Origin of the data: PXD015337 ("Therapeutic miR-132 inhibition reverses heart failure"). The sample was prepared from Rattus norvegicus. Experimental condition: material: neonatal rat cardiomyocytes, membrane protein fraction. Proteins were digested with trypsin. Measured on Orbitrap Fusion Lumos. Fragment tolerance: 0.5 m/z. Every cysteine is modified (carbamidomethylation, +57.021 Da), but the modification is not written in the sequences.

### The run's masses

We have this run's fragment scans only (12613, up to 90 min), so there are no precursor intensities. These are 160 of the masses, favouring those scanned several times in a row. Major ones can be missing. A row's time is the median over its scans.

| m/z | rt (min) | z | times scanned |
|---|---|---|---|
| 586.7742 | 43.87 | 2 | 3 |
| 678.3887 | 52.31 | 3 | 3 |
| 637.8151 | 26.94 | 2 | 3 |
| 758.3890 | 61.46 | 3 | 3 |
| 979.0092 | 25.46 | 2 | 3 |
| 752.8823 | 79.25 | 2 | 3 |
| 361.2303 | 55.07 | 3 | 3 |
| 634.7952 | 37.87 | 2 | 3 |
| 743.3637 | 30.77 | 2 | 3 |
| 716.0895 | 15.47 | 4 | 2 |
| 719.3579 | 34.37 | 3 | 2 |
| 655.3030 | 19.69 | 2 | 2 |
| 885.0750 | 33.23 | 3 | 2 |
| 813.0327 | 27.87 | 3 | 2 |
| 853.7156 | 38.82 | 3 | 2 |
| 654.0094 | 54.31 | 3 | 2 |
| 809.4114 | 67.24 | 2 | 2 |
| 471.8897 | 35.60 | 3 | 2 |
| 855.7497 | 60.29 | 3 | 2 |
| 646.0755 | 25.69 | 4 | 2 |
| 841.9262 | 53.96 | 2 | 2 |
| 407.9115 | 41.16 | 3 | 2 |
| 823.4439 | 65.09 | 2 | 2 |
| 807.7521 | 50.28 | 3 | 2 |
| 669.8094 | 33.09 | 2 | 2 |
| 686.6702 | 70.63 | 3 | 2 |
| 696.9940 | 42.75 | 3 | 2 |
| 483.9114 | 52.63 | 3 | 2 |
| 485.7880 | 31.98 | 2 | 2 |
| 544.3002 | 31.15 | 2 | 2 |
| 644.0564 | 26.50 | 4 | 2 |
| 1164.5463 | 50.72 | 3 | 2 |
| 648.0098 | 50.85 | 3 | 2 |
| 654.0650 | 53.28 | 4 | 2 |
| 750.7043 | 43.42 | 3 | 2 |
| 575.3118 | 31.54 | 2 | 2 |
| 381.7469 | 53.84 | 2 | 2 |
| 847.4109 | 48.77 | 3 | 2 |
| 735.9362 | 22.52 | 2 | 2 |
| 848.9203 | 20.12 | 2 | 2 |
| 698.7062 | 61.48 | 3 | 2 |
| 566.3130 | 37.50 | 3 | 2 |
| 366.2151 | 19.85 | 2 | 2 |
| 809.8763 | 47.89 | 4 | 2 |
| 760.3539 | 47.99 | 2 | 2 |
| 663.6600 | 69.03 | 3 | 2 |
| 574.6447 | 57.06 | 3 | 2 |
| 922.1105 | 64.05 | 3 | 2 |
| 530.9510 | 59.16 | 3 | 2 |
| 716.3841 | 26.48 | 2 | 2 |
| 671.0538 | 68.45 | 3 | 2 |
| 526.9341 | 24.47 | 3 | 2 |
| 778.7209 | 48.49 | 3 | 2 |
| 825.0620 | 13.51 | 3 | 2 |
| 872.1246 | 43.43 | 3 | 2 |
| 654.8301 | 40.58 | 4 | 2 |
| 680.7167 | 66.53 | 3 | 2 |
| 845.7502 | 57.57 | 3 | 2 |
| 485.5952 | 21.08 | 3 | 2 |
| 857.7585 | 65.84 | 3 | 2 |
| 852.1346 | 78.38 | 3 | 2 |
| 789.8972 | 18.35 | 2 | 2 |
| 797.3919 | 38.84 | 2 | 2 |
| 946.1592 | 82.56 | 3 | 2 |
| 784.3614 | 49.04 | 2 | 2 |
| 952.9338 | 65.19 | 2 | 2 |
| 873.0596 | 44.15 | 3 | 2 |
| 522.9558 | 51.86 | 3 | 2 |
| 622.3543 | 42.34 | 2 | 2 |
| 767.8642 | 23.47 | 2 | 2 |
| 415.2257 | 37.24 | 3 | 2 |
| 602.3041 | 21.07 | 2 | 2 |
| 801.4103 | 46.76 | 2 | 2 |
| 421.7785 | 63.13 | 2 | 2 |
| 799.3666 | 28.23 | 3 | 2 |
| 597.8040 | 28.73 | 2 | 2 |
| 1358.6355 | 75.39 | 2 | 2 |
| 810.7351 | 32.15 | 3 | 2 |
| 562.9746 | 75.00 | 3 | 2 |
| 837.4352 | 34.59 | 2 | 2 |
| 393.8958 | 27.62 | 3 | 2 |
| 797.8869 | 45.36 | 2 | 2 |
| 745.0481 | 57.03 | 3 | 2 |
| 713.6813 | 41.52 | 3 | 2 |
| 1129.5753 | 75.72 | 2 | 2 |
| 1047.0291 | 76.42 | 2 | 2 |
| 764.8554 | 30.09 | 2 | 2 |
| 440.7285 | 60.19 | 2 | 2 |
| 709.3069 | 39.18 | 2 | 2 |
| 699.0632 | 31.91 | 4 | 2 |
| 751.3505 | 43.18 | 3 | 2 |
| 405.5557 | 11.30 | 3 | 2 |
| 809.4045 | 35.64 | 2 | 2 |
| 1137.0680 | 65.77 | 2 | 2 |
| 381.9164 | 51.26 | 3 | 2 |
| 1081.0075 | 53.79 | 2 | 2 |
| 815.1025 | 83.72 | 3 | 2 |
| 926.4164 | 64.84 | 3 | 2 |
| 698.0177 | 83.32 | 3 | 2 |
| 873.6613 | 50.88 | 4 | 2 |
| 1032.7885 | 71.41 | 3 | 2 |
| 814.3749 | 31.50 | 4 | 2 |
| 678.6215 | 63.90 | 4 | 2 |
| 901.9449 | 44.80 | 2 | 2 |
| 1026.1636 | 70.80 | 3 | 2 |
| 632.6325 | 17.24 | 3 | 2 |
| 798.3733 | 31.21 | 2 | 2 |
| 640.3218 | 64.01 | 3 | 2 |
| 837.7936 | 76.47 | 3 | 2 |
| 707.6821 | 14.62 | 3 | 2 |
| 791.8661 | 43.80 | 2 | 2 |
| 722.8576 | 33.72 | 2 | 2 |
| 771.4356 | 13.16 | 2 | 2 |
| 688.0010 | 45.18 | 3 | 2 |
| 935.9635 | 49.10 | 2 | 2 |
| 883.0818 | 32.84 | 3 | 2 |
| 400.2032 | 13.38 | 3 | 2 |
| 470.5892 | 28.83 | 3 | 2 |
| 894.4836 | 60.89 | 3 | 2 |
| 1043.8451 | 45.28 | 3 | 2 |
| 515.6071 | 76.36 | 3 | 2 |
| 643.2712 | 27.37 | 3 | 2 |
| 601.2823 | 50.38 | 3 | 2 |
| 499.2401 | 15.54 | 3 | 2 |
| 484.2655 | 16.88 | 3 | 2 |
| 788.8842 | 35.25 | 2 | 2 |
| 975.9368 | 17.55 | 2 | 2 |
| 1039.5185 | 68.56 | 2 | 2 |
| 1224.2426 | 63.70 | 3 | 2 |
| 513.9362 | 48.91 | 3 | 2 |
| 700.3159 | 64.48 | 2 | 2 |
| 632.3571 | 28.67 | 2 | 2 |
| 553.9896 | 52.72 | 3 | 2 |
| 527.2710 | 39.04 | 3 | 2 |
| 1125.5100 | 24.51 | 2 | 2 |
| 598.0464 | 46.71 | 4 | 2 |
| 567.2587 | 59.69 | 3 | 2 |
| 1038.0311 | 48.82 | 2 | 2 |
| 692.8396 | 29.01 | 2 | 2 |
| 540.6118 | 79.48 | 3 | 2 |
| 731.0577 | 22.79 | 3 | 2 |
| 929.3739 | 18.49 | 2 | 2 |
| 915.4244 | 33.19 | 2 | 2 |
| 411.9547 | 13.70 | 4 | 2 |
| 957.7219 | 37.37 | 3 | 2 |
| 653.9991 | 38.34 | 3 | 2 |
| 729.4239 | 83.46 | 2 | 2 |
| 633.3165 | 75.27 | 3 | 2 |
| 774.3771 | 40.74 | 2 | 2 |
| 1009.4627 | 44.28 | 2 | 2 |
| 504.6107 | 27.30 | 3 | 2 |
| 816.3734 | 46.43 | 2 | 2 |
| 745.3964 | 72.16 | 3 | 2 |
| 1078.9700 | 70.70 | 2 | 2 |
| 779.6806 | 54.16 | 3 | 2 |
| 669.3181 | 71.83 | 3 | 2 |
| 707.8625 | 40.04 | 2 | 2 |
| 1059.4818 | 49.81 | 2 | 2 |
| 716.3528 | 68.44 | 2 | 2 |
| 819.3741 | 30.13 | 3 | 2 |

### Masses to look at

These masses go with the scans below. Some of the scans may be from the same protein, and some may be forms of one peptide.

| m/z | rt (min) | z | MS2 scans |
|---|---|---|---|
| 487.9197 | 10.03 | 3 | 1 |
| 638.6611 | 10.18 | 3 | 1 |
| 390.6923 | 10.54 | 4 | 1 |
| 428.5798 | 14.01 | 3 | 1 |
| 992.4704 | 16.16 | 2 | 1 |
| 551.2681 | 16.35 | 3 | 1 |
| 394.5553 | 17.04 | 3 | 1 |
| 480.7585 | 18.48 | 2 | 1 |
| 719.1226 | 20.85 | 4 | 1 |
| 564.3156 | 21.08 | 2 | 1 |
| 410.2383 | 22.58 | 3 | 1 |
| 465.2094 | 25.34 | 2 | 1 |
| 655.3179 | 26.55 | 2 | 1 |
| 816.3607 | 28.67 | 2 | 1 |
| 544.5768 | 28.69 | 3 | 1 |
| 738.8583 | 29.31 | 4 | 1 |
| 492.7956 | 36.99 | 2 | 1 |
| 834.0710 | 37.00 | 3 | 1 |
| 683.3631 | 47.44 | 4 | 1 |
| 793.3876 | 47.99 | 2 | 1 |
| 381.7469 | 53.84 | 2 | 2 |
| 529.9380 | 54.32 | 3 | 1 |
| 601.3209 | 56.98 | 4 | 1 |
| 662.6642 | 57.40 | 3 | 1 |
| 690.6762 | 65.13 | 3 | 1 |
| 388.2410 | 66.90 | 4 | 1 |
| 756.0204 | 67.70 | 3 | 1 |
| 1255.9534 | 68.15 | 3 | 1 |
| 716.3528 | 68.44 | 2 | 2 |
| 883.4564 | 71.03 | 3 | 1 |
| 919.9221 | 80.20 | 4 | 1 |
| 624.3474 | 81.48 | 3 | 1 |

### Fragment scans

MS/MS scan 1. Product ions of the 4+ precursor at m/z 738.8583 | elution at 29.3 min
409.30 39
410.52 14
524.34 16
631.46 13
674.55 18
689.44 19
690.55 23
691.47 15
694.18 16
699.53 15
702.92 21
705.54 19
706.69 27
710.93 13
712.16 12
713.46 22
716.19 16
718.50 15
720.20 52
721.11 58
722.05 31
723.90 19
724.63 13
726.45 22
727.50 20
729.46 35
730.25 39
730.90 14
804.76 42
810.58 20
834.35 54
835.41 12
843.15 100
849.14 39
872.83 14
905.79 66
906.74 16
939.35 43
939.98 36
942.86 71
Suggested sequence: HTVDQTRPGAFERETVITMSGDDHPR
Conf.: 85%
Other contenders: none found
Protein: Prolow-density lipoprotein receptor-related protein 1 (Lrp1, G3V928)
Peak annotations: 905.79 [y24+++], 834.35 [y22+++], 939.35 [y25+++], 409.30 [y3+], 729.46 [y13++], 524.34 [y4+]

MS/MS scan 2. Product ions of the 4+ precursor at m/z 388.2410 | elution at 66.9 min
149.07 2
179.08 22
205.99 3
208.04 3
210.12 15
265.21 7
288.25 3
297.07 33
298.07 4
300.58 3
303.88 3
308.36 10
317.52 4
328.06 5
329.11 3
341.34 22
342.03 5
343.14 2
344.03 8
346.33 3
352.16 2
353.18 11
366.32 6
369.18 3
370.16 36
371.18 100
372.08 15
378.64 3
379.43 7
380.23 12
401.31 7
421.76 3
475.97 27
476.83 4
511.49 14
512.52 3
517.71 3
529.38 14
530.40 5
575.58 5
Suggested sequence: RRPALGWLAQLLR
Conf.: 98%
Other contenders: none found
Protein: Zinc finger protein-like 1 (Zfpl1, A6HZD4)
Peak annotations: 475.97 [b8++], 341.34 [b9+++], 529.38 [y4+], 511.49 [b9++], 401.31 [y3+], 530.40 [y4+ isotope], 288.25 [y2+]

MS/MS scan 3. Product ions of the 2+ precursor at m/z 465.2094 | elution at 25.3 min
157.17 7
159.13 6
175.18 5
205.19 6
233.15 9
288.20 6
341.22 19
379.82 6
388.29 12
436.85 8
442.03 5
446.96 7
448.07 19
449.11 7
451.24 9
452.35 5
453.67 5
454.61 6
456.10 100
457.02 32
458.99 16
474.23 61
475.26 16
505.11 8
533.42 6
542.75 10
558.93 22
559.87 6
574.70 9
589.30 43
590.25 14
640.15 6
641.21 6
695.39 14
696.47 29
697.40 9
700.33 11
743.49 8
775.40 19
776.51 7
Suggested sequence: GPWDPSDR
Conf.: 99%
Other contenders: none found
Protein: Natriuretic peptides A (Nppa, P01161)
Peak annotations: 456.10 [parent-H2O++], 474.23 [y4+], 589.30 [y5+], 775.40 [y6+], 341.22 [b3+], 475.26 [y4+ isotope], 590.25 [y5+ isotope], 388.29 [y6++], 436.85 [y7++], 776.51 [y6+ isotope], 157.17 [y1-H2O+], 159.13 [W immonium], 175.18 [y1+]

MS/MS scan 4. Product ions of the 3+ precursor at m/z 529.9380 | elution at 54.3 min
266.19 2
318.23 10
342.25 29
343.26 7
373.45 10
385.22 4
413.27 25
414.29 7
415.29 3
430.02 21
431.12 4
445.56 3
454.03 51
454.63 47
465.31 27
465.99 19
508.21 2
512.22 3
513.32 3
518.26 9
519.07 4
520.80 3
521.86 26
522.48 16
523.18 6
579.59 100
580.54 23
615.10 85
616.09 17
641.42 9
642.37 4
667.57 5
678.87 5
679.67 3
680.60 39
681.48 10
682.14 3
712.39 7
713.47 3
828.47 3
Suggested sequence: EVMADLALPMADRR
Conf.: 99%
Other contenders: none found
Protein: Prostacyclin synthase (Ptgis, Q62969)
Peak annotations: 579.59 [y10++], 615.10 [y11++], 454.03 [y12+++], 680.60 [y12++], 465.31 [y8++], 521.86 [y9++], 413.27 [b4-H2O+ or b8-H2O++], 430.02 [y7++], 373.45 [y6++], 641.42 [b6-H2O+], 518.26 [a5+], 712.39 [b7-H2O+], 642.37 [b6-H2O+ isotope], 713.47 [b7-H2O+ isotope]

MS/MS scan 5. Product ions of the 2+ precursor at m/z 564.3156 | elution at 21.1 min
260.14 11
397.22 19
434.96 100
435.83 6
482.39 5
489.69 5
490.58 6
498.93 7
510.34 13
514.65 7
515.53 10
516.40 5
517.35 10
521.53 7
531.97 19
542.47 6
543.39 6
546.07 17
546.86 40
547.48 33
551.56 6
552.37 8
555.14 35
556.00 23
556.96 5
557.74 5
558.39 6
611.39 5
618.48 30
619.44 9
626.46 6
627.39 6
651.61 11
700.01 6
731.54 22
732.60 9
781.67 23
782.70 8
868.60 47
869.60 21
Suggested sequence: MQHITGLTVK
Conf.: 99%
Other contenders: none found
Protein: procollagen-proline 4-dioxygenase (P4ha2, A0A8I6ASK1)
Peak annotations: 434.96 [y8++], 868.60 [y8+], 555.14 [parent-H2O++], 618.48 [y6+], 731.54 [y7+], 869.60 [y8+ isotope], 397.22 [b3+], 510.34 [b4+], 260.14 [b2+], 517.35 [y5+], 732.60 [y7+ isotope], 619.44 [y6+ isotope], 498.93 [y9++], 482.39 [a4+], 611.39 [b5+]

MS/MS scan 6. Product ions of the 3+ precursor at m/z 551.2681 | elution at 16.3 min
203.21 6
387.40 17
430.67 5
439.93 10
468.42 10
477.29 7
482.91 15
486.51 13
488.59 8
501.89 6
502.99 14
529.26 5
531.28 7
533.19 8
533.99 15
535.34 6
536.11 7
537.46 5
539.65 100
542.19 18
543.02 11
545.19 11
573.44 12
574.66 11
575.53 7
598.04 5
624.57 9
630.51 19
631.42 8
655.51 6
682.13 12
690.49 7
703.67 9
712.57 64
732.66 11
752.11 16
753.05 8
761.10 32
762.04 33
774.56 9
Suggested sequence: MGTCNKADGSGSVVLR
Conf.: 99%
Other contenders: none found
Protein: Prolow-density lipoprotein receptor-related protein 1 (Lrp1, G3V928)
Peak annotations: 761.10 [y15++], 630.51 [y6+], 387.40 [y3+], 752.11 [y15-H2O++], 502.99 [b10-H2O++], 486.51 [y4+], 682.13 [y13++], 573.44 [y5+], 545.19 [y11++], 732.66 [y14++], 468.42 [b9++ or y4-H2O+], 439.93 [b8++], 774.56 [y8+], 624.57 [b13-H2O++], 631.42 [y6+ isotope], 531.28 [b11-H2O++]

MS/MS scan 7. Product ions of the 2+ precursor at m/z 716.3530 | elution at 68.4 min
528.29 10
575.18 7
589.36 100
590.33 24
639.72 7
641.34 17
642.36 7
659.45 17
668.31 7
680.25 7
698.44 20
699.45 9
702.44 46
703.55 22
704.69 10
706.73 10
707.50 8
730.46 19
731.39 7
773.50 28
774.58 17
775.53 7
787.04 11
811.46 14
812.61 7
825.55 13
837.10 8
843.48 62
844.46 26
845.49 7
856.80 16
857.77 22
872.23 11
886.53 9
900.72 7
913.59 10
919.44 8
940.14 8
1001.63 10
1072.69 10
Suggested sequence: EVMADLALPMADR
Conf.: 99%
Other contenders: none found
Protein: Prostacyclin synthase (Ptgis, Q62969)
Peak annotations: 589.36 [y5+], 843.48 [b8+], 702.44 [y6+], 773.50 [y7+], 844.46 [b8+ isotope], 590.33 [y5+ isotope], 703.55 [y6+ isotope], 730.46 [b7+], 641.34 [b6-H2O+], 774.58 [y7+ isotope], 659.45 [b6+], 825.55 [b8-H2O+], 1072.69 [y10+], 1001.63 [y9+], 528.29 [b5-H2O+], 886.53 [y8+], 731.39 [b7+ isotope], 642.36 [b6-H2O+ isotope]

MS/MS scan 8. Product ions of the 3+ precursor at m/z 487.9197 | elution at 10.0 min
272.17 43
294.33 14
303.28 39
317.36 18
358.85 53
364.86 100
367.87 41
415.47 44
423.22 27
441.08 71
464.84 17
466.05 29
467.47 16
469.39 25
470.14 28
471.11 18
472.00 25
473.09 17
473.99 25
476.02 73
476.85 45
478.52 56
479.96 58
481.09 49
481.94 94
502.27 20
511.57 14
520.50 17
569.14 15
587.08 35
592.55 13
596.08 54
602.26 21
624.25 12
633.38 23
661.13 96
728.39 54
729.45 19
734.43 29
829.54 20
Suggested sequence: ERHPLTPETEPR
Conf.: 99%
Other contenders: none found
Protein: Steryl-sulfatase (Sts, P15589)
Peak annotations: 364.86 [y6++], 481.94 [parent-H2O+++], 728.39 [y6+], 596.08 [b10++], 415.47 [y7++], 272.17 [y2+], 367.87 [b6++], 734.43 [b6+], 423.22 [b3+], 472.00 [y8++ or b8-H2O++], 633.38 [b5+], 502.27 [y4+], 829.54 [y7+], 729.45 [y6+ isotope], 317.36 [b5++], 520.50 [y9++]

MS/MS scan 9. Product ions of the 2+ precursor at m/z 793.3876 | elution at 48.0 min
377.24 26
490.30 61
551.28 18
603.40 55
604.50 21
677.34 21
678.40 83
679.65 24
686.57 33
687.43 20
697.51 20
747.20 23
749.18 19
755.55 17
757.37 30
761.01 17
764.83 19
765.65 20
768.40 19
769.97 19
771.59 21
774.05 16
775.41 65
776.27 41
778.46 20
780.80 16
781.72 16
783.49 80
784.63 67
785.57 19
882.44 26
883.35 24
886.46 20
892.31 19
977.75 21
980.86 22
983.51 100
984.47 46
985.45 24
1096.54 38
Suggested sequence: (pyro)-QHQLITVTMSSDSR
Conf.: 90%
Other contenders: none found
Protein: Ac1164 (Pdhx, Q7TQ85)
Peak annotations: 983.51 [y9+], 783.49 [y7+], 490.30 [b4+], 603.40 [b5+], 984.47 [y9+ isotope], 1096.54 [y10+], 882.44 [y8+], 377.24 [y3+ or b3+], 604.50 [b5+ isotope], 886.46 [b8-H2O+], 551.28 [y5+]

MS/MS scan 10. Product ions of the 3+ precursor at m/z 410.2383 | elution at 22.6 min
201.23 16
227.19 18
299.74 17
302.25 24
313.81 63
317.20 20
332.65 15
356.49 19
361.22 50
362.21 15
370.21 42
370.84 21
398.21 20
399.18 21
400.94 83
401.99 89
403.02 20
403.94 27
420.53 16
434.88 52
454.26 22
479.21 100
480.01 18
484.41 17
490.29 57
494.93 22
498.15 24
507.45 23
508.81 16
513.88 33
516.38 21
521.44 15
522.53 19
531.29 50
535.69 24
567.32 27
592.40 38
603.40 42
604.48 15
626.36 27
Suggested sequence: IREVQIEVSR
Conf.: 99%
Other contenders: none found
Protein: Netrin receptor UNC5B (Unc5b, O08722)
Peak annotations: 313.81 [b5++], 490.29 [y4+], 434.88 [b7++], 361.22 [y3+], 370.21 [b6++], 603.40 [y5+], 626.36 [b5+], 302.25 [y5++], 399.18 [b3+], 484.41 [b8++], 362.21 [y3+ isotope], 604.48 [y5+ isotope]

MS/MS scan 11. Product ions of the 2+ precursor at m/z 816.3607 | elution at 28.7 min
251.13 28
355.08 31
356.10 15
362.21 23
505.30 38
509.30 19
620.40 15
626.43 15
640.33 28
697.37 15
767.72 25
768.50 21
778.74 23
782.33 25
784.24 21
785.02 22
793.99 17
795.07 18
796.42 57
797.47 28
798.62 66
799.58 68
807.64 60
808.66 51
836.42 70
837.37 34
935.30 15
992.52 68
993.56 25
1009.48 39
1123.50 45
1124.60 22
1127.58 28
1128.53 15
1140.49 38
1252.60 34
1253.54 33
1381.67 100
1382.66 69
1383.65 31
Suggested sequence: HLEEMGVSEDMQAR
Conf.: 99%
Other contenders: none found
Protein: Prostacyclin synthase (Ptgis, Q62969)
Peak annotations: 1381.67 [y12+], 836.42 [y7+], 1382.66 [y12+ isotope], 992.52 [y9+], 807.64 [parent-H2O++], 796.42 [b7+], 1123.50 [y10+], 505.30 [y4+], 837.37 [y7+ isotope], 1252.60 [y11+], 1253.54 [y11+ isotope], 1127.58 [b10+], 251.13 [b2+], 797.47 [b7+ isotope], 640.33 [b5+], 993.56 [y9+ isotope], 362.21 [b3-H2O+], 1124.60 [y10+ isotope], 509.30 [b4+], 620.40 [y5+], 1128.53 [b10+ isotope], 697.37 [b6+]

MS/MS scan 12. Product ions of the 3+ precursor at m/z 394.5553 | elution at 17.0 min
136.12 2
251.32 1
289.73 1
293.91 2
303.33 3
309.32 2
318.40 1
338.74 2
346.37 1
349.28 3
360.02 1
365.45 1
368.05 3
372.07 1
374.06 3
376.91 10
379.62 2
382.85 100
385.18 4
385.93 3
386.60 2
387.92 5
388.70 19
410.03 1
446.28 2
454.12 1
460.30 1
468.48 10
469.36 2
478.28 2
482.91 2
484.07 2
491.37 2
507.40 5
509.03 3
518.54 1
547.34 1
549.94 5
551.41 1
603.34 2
Suggested sequence: KLGFTGSTSVGK
Conf.: 99%
Other contenders: none found
Protein: 10-formyltetrahydrofolate dehydrogenase (Aldh1l2, A0A8I5ZRH3)
Peak annotations: 388.70 [parent-H2O+++], 303.33 [y3+]

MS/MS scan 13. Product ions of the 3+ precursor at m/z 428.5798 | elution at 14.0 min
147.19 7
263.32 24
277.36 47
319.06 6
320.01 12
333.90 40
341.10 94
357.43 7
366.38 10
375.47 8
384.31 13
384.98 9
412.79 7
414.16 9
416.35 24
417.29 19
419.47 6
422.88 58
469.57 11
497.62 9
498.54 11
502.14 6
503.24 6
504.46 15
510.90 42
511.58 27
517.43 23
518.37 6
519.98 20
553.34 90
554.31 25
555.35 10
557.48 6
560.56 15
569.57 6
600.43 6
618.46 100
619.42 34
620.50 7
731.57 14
Compared with scan 5, the neutral mass is about 156.10 Da heavier. Recurring here: scan 5's y5+, y6+ and y7+. Moved by the same mass: scan 5's b2+ to 416.35 (b3+ here), b3+ to 553.34 (b4+ here).
Suggested sequence: RMQHITGLTVK
Conf.: 99%
Other contenders: none found
Protein: procollagen-proline 4-dioxygenase (P4ha2, A0A8I6ASK1)
Peak annotations: 618.46 [y6+], 553.34 [b4+], 422.88 [parent-H2O+++], 277.36 [b4++], 510.90 [b9-H2O++], 333.90 [b5++], 619.42 [y6+ isotope], 554.31 [b4+ isotope], 416.35 [b3+], 517.43 [y5+], 519.98 [b9++], 560.56 [b10-H2O++], 731.57 [y7+], 384.31 [b6++], 469.57 [b8++], 366.38 [y7++], 375.47 [b6-H2O++], 412.79 [b7++], 357.43 [y7-H2O++], 147.19 [y1+], 518.37 [y5+ isotope], 569.57 [b10++], 600.43 [y6-H2O+]

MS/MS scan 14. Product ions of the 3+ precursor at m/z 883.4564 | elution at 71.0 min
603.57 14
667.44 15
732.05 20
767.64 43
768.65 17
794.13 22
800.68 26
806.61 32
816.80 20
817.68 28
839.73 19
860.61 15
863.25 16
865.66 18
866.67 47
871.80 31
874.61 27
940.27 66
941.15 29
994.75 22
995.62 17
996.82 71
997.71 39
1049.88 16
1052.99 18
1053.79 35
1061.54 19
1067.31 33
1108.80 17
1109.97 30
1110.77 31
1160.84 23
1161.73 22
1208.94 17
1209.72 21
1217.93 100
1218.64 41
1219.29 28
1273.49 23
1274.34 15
Suggested sequence: LTNTNLLFVVAEKPLCSQCEVGR
Conf.: 99%
Other contenders: none found
Protein: Voltage-dependent calcium channel subunit alpha-2/delta-2 (Cacna2d2, Q8CFG6)
Peak annotations: 1217.93 [y21++], 996.82 [y17++], 940.27 [y16++], 866.67 [y15++], 767.64 [y13++], 1109.97 [y19++], 1160.84 [y20++], 732.05 [y12++], 816.80 [y14++], 1052.99 [y18++], 667.44 [y11++], 603.57 [y10++]

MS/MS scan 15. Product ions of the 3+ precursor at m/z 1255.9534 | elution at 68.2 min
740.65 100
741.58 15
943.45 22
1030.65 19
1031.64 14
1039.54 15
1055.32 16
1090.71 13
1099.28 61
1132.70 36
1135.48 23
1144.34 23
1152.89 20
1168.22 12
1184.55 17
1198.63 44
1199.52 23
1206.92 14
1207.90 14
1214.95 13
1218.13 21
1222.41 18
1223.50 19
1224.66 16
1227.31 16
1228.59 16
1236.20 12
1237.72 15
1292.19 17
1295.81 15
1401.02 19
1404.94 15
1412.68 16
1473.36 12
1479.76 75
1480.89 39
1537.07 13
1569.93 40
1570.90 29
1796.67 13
Suggested sequence: AKQVVSVVQDEESGLPFEAGSEPPSPASPDNVTELR
Conf.: 90%
Other contenders: none found
Protein: Protein Niban 2 (Niban2, B4F7E8)
Peak annotations: 740.65 [y14++], 1479.76 [y14+], 1099.28 [y21++], 1198.63 [y11+], 1569.93 [b15+], 1480.89 [y14+ isotope], 1570.90 [b15+ isotope], 1199.52 [y11+ isotope], 1144.34 [b22++], 943.45 [y8+], 1030.65 [y9+], 1292.19 [y25++], 1412.68 [b28++], 1295.81 [b12-NH3+], 1031.64 [y9+ isotope], 1796.67 [b35++]

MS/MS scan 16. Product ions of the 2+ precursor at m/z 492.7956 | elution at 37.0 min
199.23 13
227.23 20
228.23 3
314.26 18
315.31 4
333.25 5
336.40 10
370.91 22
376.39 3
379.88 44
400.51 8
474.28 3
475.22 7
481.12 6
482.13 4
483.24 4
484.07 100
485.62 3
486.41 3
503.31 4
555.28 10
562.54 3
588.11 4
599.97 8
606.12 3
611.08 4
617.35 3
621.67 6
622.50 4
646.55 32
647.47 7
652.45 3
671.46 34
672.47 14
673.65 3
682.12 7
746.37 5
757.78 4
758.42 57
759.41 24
Suggested sequence: LLSPAGLASR
Conf.: 90%
Other contenders: none found
Protein: Prostacyclin synthase (Ptgis, Q62969)
Peak annotations: 484.07 [parent-H2O++], 758.42 [y8+], 379.88 [y8++], 671.46 [y7+], 759.41 [y8+ isotope], 370.91 [y8-H2O++], 227.23 [b2+], 314.26 [b3+], 672.47 [y7+ isotope], 199.23 [a2+], 336.40 [y7++], 333.25 [y3+], 503.31 [y5+], 652.45 [b7+], 486.41 [y5-NH3+]

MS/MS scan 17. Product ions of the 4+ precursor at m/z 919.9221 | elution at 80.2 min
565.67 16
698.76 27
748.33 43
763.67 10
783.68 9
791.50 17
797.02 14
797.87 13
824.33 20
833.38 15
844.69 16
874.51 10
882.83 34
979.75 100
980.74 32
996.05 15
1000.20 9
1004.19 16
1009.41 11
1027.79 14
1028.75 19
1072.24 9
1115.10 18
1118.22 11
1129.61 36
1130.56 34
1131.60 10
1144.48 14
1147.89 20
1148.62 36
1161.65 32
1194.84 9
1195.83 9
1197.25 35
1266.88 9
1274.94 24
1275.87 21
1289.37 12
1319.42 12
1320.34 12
Suggested sequence: RPYGVGLLIAGYDDMGPHVFQTCPSANYFDCR
Conf.: 90%
Other contenders: none found
Protein: Proteasome subunit alpha type-1 (Psma1, P18420)
Peak annotations: 1129.61 [y9+], 882.83 [y14++ or b24+++], 1274.94 [b23++], 1028.75 [y17++], 1115.10 [b30+++], 833.38 [y13++], 797.02 [b22+++], 1144.48 [b21++], 1289.37 [y10+], 1319.42 [y22++], 874.51 [y6+], 1194.84 [b22++], 1000.20 [y16++]

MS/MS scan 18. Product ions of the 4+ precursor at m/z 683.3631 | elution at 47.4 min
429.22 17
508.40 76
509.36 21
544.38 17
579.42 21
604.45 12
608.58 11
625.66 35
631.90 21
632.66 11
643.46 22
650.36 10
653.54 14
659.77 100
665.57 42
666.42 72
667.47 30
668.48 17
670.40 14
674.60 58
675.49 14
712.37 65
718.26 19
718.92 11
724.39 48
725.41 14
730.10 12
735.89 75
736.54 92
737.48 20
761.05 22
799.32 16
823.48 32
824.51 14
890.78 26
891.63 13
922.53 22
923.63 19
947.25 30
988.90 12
Suggested sequence: TARPSNPQLLHPSAPPDLTASAGIYR
Conf.: 90%
Other contenders: none found
Protein: Netrin receptor UNC5B (Unc5b, O08722)
Peak annotations: 508.40 [y4+], 735.89 [b14++], 666.42 [y6+], 724.39 [b7+], 665.57 [b19+++], 667.47 [y6+ isotope], 947.25 [b18++], 890.78 [b17++], 579.42 [y5+], 509.36 [y4+ isotope], 737.48 [y7+], 725.41 [b7+ isotope], 608.58 [b11++]

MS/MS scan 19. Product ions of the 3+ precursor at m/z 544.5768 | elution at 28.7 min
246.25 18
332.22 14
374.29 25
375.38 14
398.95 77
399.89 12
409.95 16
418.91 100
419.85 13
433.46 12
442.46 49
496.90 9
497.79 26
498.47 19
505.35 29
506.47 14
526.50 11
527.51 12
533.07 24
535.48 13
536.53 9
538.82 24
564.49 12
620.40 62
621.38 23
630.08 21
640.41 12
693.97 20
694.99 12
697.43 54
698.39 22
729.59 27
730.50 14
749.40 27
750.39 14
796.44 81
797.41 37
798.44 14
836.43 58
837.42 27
The same neutral mass as scan 11, at another charge and at about the same time. Shared peaks include scan 11's b5+, b6+, b7+, y4+, y5+ and y7+.
Suggested sequence: HLEEMGVSEDMQAR
Conf.: 99%
Other contenders: none found
Protein: Prostacyclin synthase (Ptgis, Q62969)
Peak annotations: 418.91 [y7++], 796.44 [b7+], 398.95 [b7++], 620.40 [y5+], 836.43 [y7+], 697.43 [b6+], 442.46 [b8++], 797.41 [b7+ isotope], 505.35 [y4+], 749.40 [y6+], 729.59 [b13++], 837.42 [y7+ isotope], 497.79 [b9-H2O++], 374.29 [y3+], 538.82 [parent-H2O+++], 621.38 [y5+ isotope], 698.39 [b6+ isotope], 630.08 [b11++], 693.97 [b12++], 246.25 [y2+], 750.39 [y6+ isotope], 564.49 [b10++], 433.46 [b8-H2O++], 640.41 [b5+], 496.90 [y9++]

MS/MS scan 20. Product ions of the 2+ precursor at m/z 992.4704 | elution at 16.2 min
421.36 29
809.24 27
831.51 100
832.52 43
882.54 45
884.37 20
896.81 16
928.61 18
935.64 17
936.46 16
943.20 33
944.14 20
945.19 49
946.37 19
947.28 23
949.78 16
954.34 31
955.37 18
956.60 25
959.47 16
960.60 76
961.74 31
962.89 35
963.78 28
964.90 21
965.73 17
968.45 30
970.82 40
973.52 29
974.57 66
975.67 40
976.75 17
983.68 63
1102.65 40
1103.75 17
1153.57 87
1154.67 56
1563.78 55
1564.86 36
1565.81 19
Suggested sequence: THESQALDRDHSADVFR
Conf.: 90%
Other contenders: none found
Protein: Prostacyclin synthase (Ptgis, Q62969)
Peak annotations: 831.51 [y7+], 1153.57 [b10+], 983.68 [parent-H2O++], 1154.67 [b10+ isotope], 1563.78 [b14+], 882.54 [b8+], 832.52 [y7+ isotope], 1102.65 [y9+], 1564.86 [b14+ isotope], 421.36 [y3+], 809.24 [y14++], 928.61 [y8-H2O+], 1103.75 [y9+ isotope]

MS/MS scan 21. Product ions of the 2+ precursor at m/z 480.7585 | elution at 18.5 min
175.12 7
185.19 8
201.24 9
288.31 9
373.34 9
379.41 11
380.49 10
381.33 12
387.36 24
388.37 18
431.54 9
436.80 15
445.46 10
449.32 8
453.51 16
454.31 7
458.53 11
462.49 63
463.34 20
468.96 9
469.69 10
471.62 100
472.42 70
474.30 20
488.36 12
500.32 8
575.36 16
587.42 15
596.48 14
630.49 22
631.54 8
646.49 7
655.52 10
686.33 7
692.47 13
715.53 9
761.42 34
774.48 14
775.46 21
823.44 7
Against scan 6, the neutral mass is about 691.28 Da lighter. Shared peaks include scan 6's y3+, y6+ and y8+.
Suggested sequence: ADGSGSVVLR
Conf.: 98%
Other contenders: none found
Protein: Prolow-density lipoprotein receptor-related protein 1 (Lrp1, G3V928)
Peak annotations: 471.62 [parent-H2O++], 387.36 [y3+], 630.49 [y6+], 774.48 [y8+], 655.52 [b8-H2O+], 445.46 [y9++], 288.31 [y2+], 631.54 [y6+ isotope], 175.12 [y1+]

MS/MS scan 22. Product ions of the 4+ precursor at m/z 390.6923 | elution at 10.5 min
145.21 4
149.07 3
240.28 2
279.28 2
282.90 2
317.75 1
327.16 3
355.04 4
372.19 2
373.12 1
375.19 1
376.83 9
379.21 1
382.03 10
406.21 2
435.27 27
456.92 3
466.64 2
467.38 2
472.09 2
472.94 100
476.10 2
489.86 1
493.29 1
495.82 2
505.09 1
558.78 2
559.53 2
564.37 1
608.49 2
Suggested sequence: GSLSVGDKDHACSVK
Conf.: 99%
Other contenders: none found
Protein: Prostacyclin synthase (Ptgis, Q62969)
Peak annotations: 472.94 [y8++], 435.27 [y12+++], 145.21 [b2+], 327.16 [b4-H2O+], 240.28 [b3-H2O+]

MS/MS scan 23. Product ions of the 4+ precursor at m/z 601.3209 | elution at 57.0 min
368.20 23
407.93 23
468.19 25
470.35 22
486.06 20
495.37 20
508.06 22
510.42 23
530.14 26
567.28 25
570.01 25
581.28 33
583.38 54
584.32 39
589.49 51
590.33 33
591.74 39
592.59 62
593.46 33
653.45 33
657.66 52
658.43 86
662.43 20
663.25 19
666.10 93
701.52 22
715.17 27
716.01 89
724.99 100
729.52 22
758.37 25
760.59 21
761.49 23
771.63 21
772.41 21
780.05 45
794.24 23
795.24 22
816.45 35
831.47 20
Suggested sequence: LTAAPFITREVMADLALPMADR
Conf.: 60%
Other contenders: none found
Protein: Prostacyclin synthase (Ptgis, Q62969), if the peptide is right
Peak annotations: 666.10 [b12++], 589.49 [y5+], 530.14 [y14+++], 701.52 [b13++]

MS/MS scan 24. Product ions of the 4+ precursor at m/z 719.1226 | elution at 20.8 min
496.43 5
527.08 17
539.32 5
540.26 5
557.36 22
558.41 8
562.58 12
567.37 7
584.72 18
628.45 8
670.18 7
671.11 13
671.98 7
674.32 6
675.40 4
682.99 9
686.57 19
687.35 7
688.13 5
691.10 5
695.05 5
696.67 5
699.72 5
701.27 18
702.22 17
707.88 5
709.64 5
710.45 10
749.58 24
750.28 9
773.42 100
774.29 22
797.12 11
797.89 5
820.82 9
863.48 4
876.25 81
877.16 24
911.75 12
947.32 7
Suggested sequence: ASQQAAAPQQAAPGQPQQGSFVAHKEIK
Conf.: 90%
Other contenders: none found
Protein: Zinc finger CCCH domain-containing protein 18 (Zc3h18, Q6TQE1)
Peak annotations: 773.42 [y22+++], 876.25 [y16++], 749.58 [y21+++], 557.36 [b6+], 686.57 [y12++], 911.75 [y17++], 797.12 [y23+++], 820.82 [y24+++], 628.45 [b7+], 539.32 [b6-H2O+]

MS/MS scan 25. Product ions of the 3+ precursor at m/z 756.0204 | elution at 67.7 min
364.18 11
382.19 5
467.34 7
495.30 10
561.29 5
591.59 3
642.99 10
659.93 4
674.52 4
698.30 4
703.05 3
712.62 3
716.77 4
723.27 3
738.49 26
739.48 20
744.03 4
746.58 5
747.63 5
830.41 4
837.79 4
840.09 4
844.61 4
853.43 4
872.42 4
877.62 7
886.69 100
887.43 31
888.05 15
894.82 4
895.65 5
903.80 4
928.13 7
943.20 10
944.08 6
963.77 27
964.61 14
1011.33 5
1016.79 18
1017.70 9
Suggested sequence: FSFLPGGAHSEMTDDLVTDAR
Conf.: 90%
Other contenders: none found
Protein: FAD-linked sulfhydryl oxidase ALR (Gfer, Q63042)
Peak annotations: 886.69 [y17++], 887.43 [y8-NH3+], 1016.79 [y19++], 364.18 [b3-H2O+], 943.20 [y18++], 495.30 [b4+], 561.29 [y5+], 382.19 [b3+], 853.43 [b16++], 837.79 [y16++], 674.52 [y6+]

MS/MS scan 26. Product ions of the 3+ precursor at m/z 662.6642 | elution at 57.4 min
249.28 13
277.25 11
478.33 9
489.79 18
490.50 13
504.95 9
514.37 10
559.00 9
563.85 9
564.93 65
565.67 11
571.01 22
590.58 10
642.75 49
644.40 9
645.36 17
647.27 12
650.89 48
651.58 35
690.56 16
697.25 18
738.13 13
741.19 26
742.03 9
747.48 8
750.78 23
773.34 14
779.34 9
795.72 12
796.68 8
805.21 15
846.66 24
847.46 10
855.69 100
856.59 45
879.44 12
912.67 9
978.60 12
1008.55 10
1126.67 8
Suggested sequence: YLTQTSGKEPTWNFWK
Conf.: 99%
Other contenders: none found
Protein: Glutathione peroxidase (Gpx7, A0A8I6ARN0)
Peak annotations: 855.69 [y14++], 564.93 [y14-H2O+++], 741.19 [y12++], 846.66 [y14-H2O++], 571.01 [y14+++], 489.79 [y7++], 697.25 [b12++], 690.56 [y11++], 805.21 [y13++], 249.28 [a2+], 879.44 [b8+], 978.60 [y7+], 647.27 [y10++], 277.25 [b2+], 1008.55 [b9+], 478.33 [a4+], 504.95 [b9++]

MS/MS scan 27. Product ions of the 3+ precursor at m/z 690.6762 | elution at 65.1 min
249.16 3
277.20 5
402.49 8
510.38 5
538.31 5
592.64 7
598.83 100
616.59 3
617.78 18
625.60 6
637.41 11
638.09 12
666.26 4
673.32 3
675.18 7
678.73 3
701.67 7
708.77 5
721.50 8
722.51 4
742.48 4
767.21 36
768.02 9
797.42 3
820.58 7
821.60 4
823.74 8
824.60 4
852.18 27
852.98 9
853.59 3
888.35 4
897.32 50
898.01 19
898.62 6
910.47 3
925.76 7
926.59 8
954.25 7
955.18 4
Suggested sequence: YGFGLMQPEEDVPIRYR
Conf.: 99%
Other contenders: none found
Protein: Prostacyclin synthase (Ptgis, Q62969)
Peak annotations: 767.21 [y12++], 852.18 [y14++], 617.78 [y15+++], 637.41 [y10++], 402.49 [y6++], 925.76 [y15++], 954.25 [y16++], 538.31 [b5+], 797.42 [b7+]

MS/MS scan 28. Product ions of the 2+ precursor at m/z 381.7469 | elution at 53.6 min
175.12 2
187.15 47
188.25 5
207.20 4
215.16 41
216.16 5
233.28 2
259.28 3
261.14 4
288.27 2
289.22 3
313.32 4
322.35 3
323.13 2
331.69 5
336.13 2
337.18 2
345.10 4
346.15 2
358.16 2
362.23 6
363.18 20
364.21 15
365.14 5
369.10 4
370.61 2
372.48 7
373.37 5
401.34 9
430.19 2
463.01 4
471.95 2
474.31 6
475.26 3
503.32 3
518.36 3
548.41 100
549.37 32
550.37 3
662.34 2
Suggested sequence: GVKFALK
Conf.: 75%
Other contenders: none found
Protein: Teneurin transmembrane protein 4 (Tenm4, A0ABK0LJN5), if the peptide is right
Peak annotations: 313.32 [y3-H2O+], 503.32 [b5+]

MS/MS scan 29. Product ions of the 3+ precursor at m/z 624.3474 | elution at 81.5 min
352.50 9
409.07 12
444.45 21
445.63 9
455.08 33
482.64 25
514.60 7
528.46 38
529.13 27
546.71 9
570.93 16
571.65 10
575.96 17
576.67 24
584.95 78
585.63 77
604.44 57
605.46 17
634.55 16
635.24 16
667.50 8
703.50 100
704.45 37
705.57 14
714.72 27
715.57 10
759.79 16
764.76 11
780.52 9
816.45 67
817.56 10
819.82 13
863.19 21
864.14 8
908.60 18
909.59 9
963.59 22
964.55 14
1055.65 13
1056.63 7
Suggested sequence: TFHPALLQFLVCPLSK
Conf.: 99%
Other contenders: none found
Protein: Protein preY, mitochondrial (Pyurf, Q5U1Z8)
Peak annotations: 703.50 [y6+], 584.95 [b10++], 816.45 [y7+], 604.44 [y5+], 528.46 [b9++], 704.45 [y6+ isotope], 455.08 [b8++], 714.72 [b12++], 482.64 [y8++], 963.59 [y8+], 444.45 [y4+], 863.19 [b15++], 908.60 [b8+], 605.46 [y5+ isotope], 575.96 [b10-H2O++], 634.55 [b11++], 964.55 [y8+ isotope], 819.82 [b14++], 1055.65 [b9+], 409.07 [y7++], 817.56 [y7+ isotope], 780.52 [b7+], 909.59 [b8+ isotope], 546.71 [y9++], 445.63 [y4+ isotope], 352.50 [y6++], 667.50 [b6+], 1056.63 [b9+ isotope]

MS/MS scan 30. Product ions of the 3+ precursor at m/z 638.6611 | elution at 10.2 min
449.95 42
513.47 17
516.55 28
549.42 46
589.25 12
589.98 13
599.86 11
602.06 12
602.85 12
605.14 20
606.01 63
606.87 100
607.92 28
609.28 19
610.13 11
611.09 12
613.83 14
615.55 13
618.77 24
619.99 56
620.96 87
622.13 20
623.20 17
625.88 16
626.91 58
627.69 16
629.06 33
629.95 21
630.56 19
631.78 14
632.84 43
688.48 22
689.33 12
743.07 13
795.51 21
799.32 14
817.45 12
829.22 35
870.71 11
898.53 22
Suggested sequence: EQATGSKDAKPLGEAGAAGR
Conf.: 90%
Other contenders: none found
Protein: Induced myeloid leukemia cell differentiation protein Mcl-1 homolog (Mcl1, Q9Z1P3)
Peak annotations: 606.87 [y13++], 549.42 [y12++], 632.84 [parent-H2O+++], 449.95 [y10++], 829.22 [y18++], 688.48 [y8+], 898.53 [y10+], 613.83 [b12++], 799.32 [b8-H2O+], 743.07 [y16++], 689.33 [y8+ isotope], 817.45 [b8+], 870.71 [b19++]

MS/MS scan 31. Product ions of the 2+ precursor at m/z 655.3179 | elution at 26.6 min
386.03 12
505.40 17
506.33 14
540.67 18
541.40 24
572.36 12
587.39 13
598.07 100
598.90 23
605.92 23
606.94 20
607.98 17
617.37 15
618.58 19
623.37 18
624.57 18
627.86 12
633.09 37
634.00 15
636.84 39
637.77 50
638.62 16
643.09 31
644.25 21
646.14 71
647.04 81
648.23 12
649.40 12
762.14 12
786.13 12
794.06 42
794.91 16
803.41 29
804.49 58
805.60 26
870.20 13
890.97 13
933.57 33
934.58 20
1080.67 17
Suggested sequence: KTM(ox)ENVESLDK
Conf.: 90%
Other contenders: none found
Protein: Paired amphipathic helix protein Sin3a (Sin3a, D3ZBP2)
Peak annotations: 646.14 [parent-H2O++], 804.49 [y7+], 933.57 [y8+], 805.60 [y7+ isotope], 934.58 [y8+ isotope], 1080.67 [y9+]

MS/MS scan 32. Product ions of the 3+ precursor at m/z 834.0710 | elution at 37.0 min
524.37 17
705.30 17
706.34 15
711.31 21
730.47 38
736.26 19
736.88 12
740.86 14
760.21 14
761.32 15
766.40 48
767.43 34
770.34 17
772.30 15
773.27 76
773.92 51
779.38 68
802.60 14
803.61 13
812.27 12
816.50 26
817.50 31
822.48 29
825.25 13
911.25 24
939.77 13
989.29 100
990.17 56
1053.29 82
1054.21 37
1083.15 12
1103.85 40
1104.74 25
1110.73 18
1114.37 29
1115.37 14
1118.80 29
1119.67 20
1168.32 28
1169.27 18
Suggested sequence: VSSPGSRPPIHTTTEDSAGVQTEF
Conf.: 90%
Other contenders: none found
Protein: Protein Niban 2 (Niban2, B4F7E8)
Peak annotations: 989.29 [b20++], 1053.29 [b21++], 779.38 [b23+++], 1103.85 [b22++], 1114.37 [y21++], 1168.32 [b23++], 911.25 [b18++], 736.26 [b22+++], 524.37 [y4+], 772.30 [y22+++], 939.77 [b19++]

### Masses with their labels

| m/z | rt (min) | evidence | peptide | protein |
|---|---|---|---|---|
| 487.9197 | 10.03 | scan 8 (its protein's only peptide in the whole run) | ERHPLTPETEPR | Sts (rests on one peptide) |
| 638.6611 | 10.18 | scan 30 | EQATGSKDAKPLGEAGAAGR | Mcl1 |
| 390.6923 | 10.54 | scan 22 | GSLSVGDKDHACSVK | Ptgis |
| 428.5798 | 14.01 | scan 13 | RMQHITGLTVK | P4ha2 |
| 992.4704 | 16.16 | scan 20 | THESQALDRDHSADVFR | Ptgis |
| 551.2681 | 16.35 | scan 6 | MGTCNKADGSGSVVLR | Lrp1 |
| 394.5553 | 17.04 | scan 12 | KLGFTGSTSVGK | Aldh1l2 |
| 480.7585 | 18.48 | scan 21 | ADGSGSVVLR | Lrp1 |
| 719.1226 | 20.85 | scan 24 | ASQQAAAPQQAAPGQPQQGSFVAHKEIK | Zc3h18 |
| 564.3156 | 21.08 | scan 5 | MQHITGLTVK | P4ha2 |
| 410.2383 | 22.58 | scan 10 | IREVQIEVSR | Unc5b |
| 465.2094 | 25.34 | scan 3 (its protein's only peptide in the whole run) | GPWDPSDR | Nppa (rests on one peptide) |
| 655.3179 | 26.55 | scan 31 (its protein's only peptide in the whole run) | KTM(ox)ENVESLDK | Sin3a (rests on one peptide) |
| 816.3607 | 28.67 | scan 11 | HLEEMGVSEDMQAR | Ptgis |
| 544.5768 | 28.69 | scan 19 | HLEEMGVSEDMQAR | Ptgis |
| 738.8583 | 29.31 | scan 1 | HTVDQTRPGAFERETVITMSGDDHPR | Lrp1 |
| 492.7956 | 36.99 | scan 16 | LLSPAGLASR | Ptgis |
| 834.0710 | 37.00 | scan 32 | VSSPGSRPPIHTTTEDSAGVQTEF | Niban2 |
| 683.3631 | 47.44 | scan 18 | TARPSNPQLLHPSAPPDLTASAGIYR | Unc5b |
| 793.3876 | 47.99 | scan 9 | (pyro)-QHQLITVTMSSDSR | Pdhx |
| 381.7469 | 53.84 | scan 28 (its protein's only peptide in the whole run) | GVKFALK (uncertain) | Tenm4, if the peptide is right (rests on one peptide) |
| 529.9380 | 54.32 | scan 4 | EVMADLALPMADRR | Ptgis |
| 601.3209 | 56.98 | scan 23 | LTAAPFITREVMADLALPMADR (uncertain) | Ptgis, if the peptide is right |
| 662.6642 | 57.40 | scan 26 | YLTQTSGKEPTWNFWK | Gpx7 |
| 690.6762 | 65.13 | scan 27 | YGFGLMQPEEDVPIRYR | Ptgis |
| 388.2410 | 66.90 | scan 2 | RRPALGWLAQLLR | Zfpl1 |
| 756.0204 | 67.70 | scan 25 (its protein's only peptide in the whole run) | FSFLPGGAHSEMTDDLVTDAR | Gfer (rests on one peptide) |
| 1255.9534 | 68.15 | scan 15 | AKQVVSVVQDEESGLPFEAGSEPPSPASPDNVTELR | Niban2 |
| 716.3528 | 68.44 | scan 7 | EVMADLALPMADR | Ptgis |
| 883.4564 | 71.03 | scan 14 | LTNTNLLFVVAEKPLCSQCEVGR | Cacna2d2 |
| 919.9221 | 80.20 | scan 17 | RPYGVGLLIAGYDDMGPHVFQTCPSANYFDCR | Psma1 |
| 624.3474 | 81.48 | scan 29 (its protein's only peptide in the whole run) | TFHPALLQFLVCPLSK | Pyurf (rests on one peptide) |

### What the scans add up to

- Scans 1, 6 and 21: 3 peptides of Prolow-density lipoprotein receptor-related protein 1 (Lrp1, G3V928). These scans cover residues 1810-1825 and 2311-2336 of its 4545 residues.
- Scans 4, 7, 11, 16, 19, 20, 22 and 27: 7 peptides of Prostacyclin synthase (Ptgis, Q62969). These scans cover residues 190-206, 221-235, 241-250, 263-276, 361-374 and 482-498 of its 501 residues. Scan 23 may belong here too.
- Scans 5 and 13: 2 peptides of procollagen-proline 4-dioxygenase (P4ha2, A0A8I6ASK1). These scans cover residues 401-411 of its 535 residues.
- Scans 10 and 18: 2 peptides of Netrin receptor UNC5B (Unc5b, O08722). These scans cover residues 105-114 and 428-453 of its 945 residues.
- Scans 15 and 32: 2 peptides of Protein Niban 2 (Niban2, B4F7E8). These scans cover residues 621-656 and 724-747 of its 747 residues.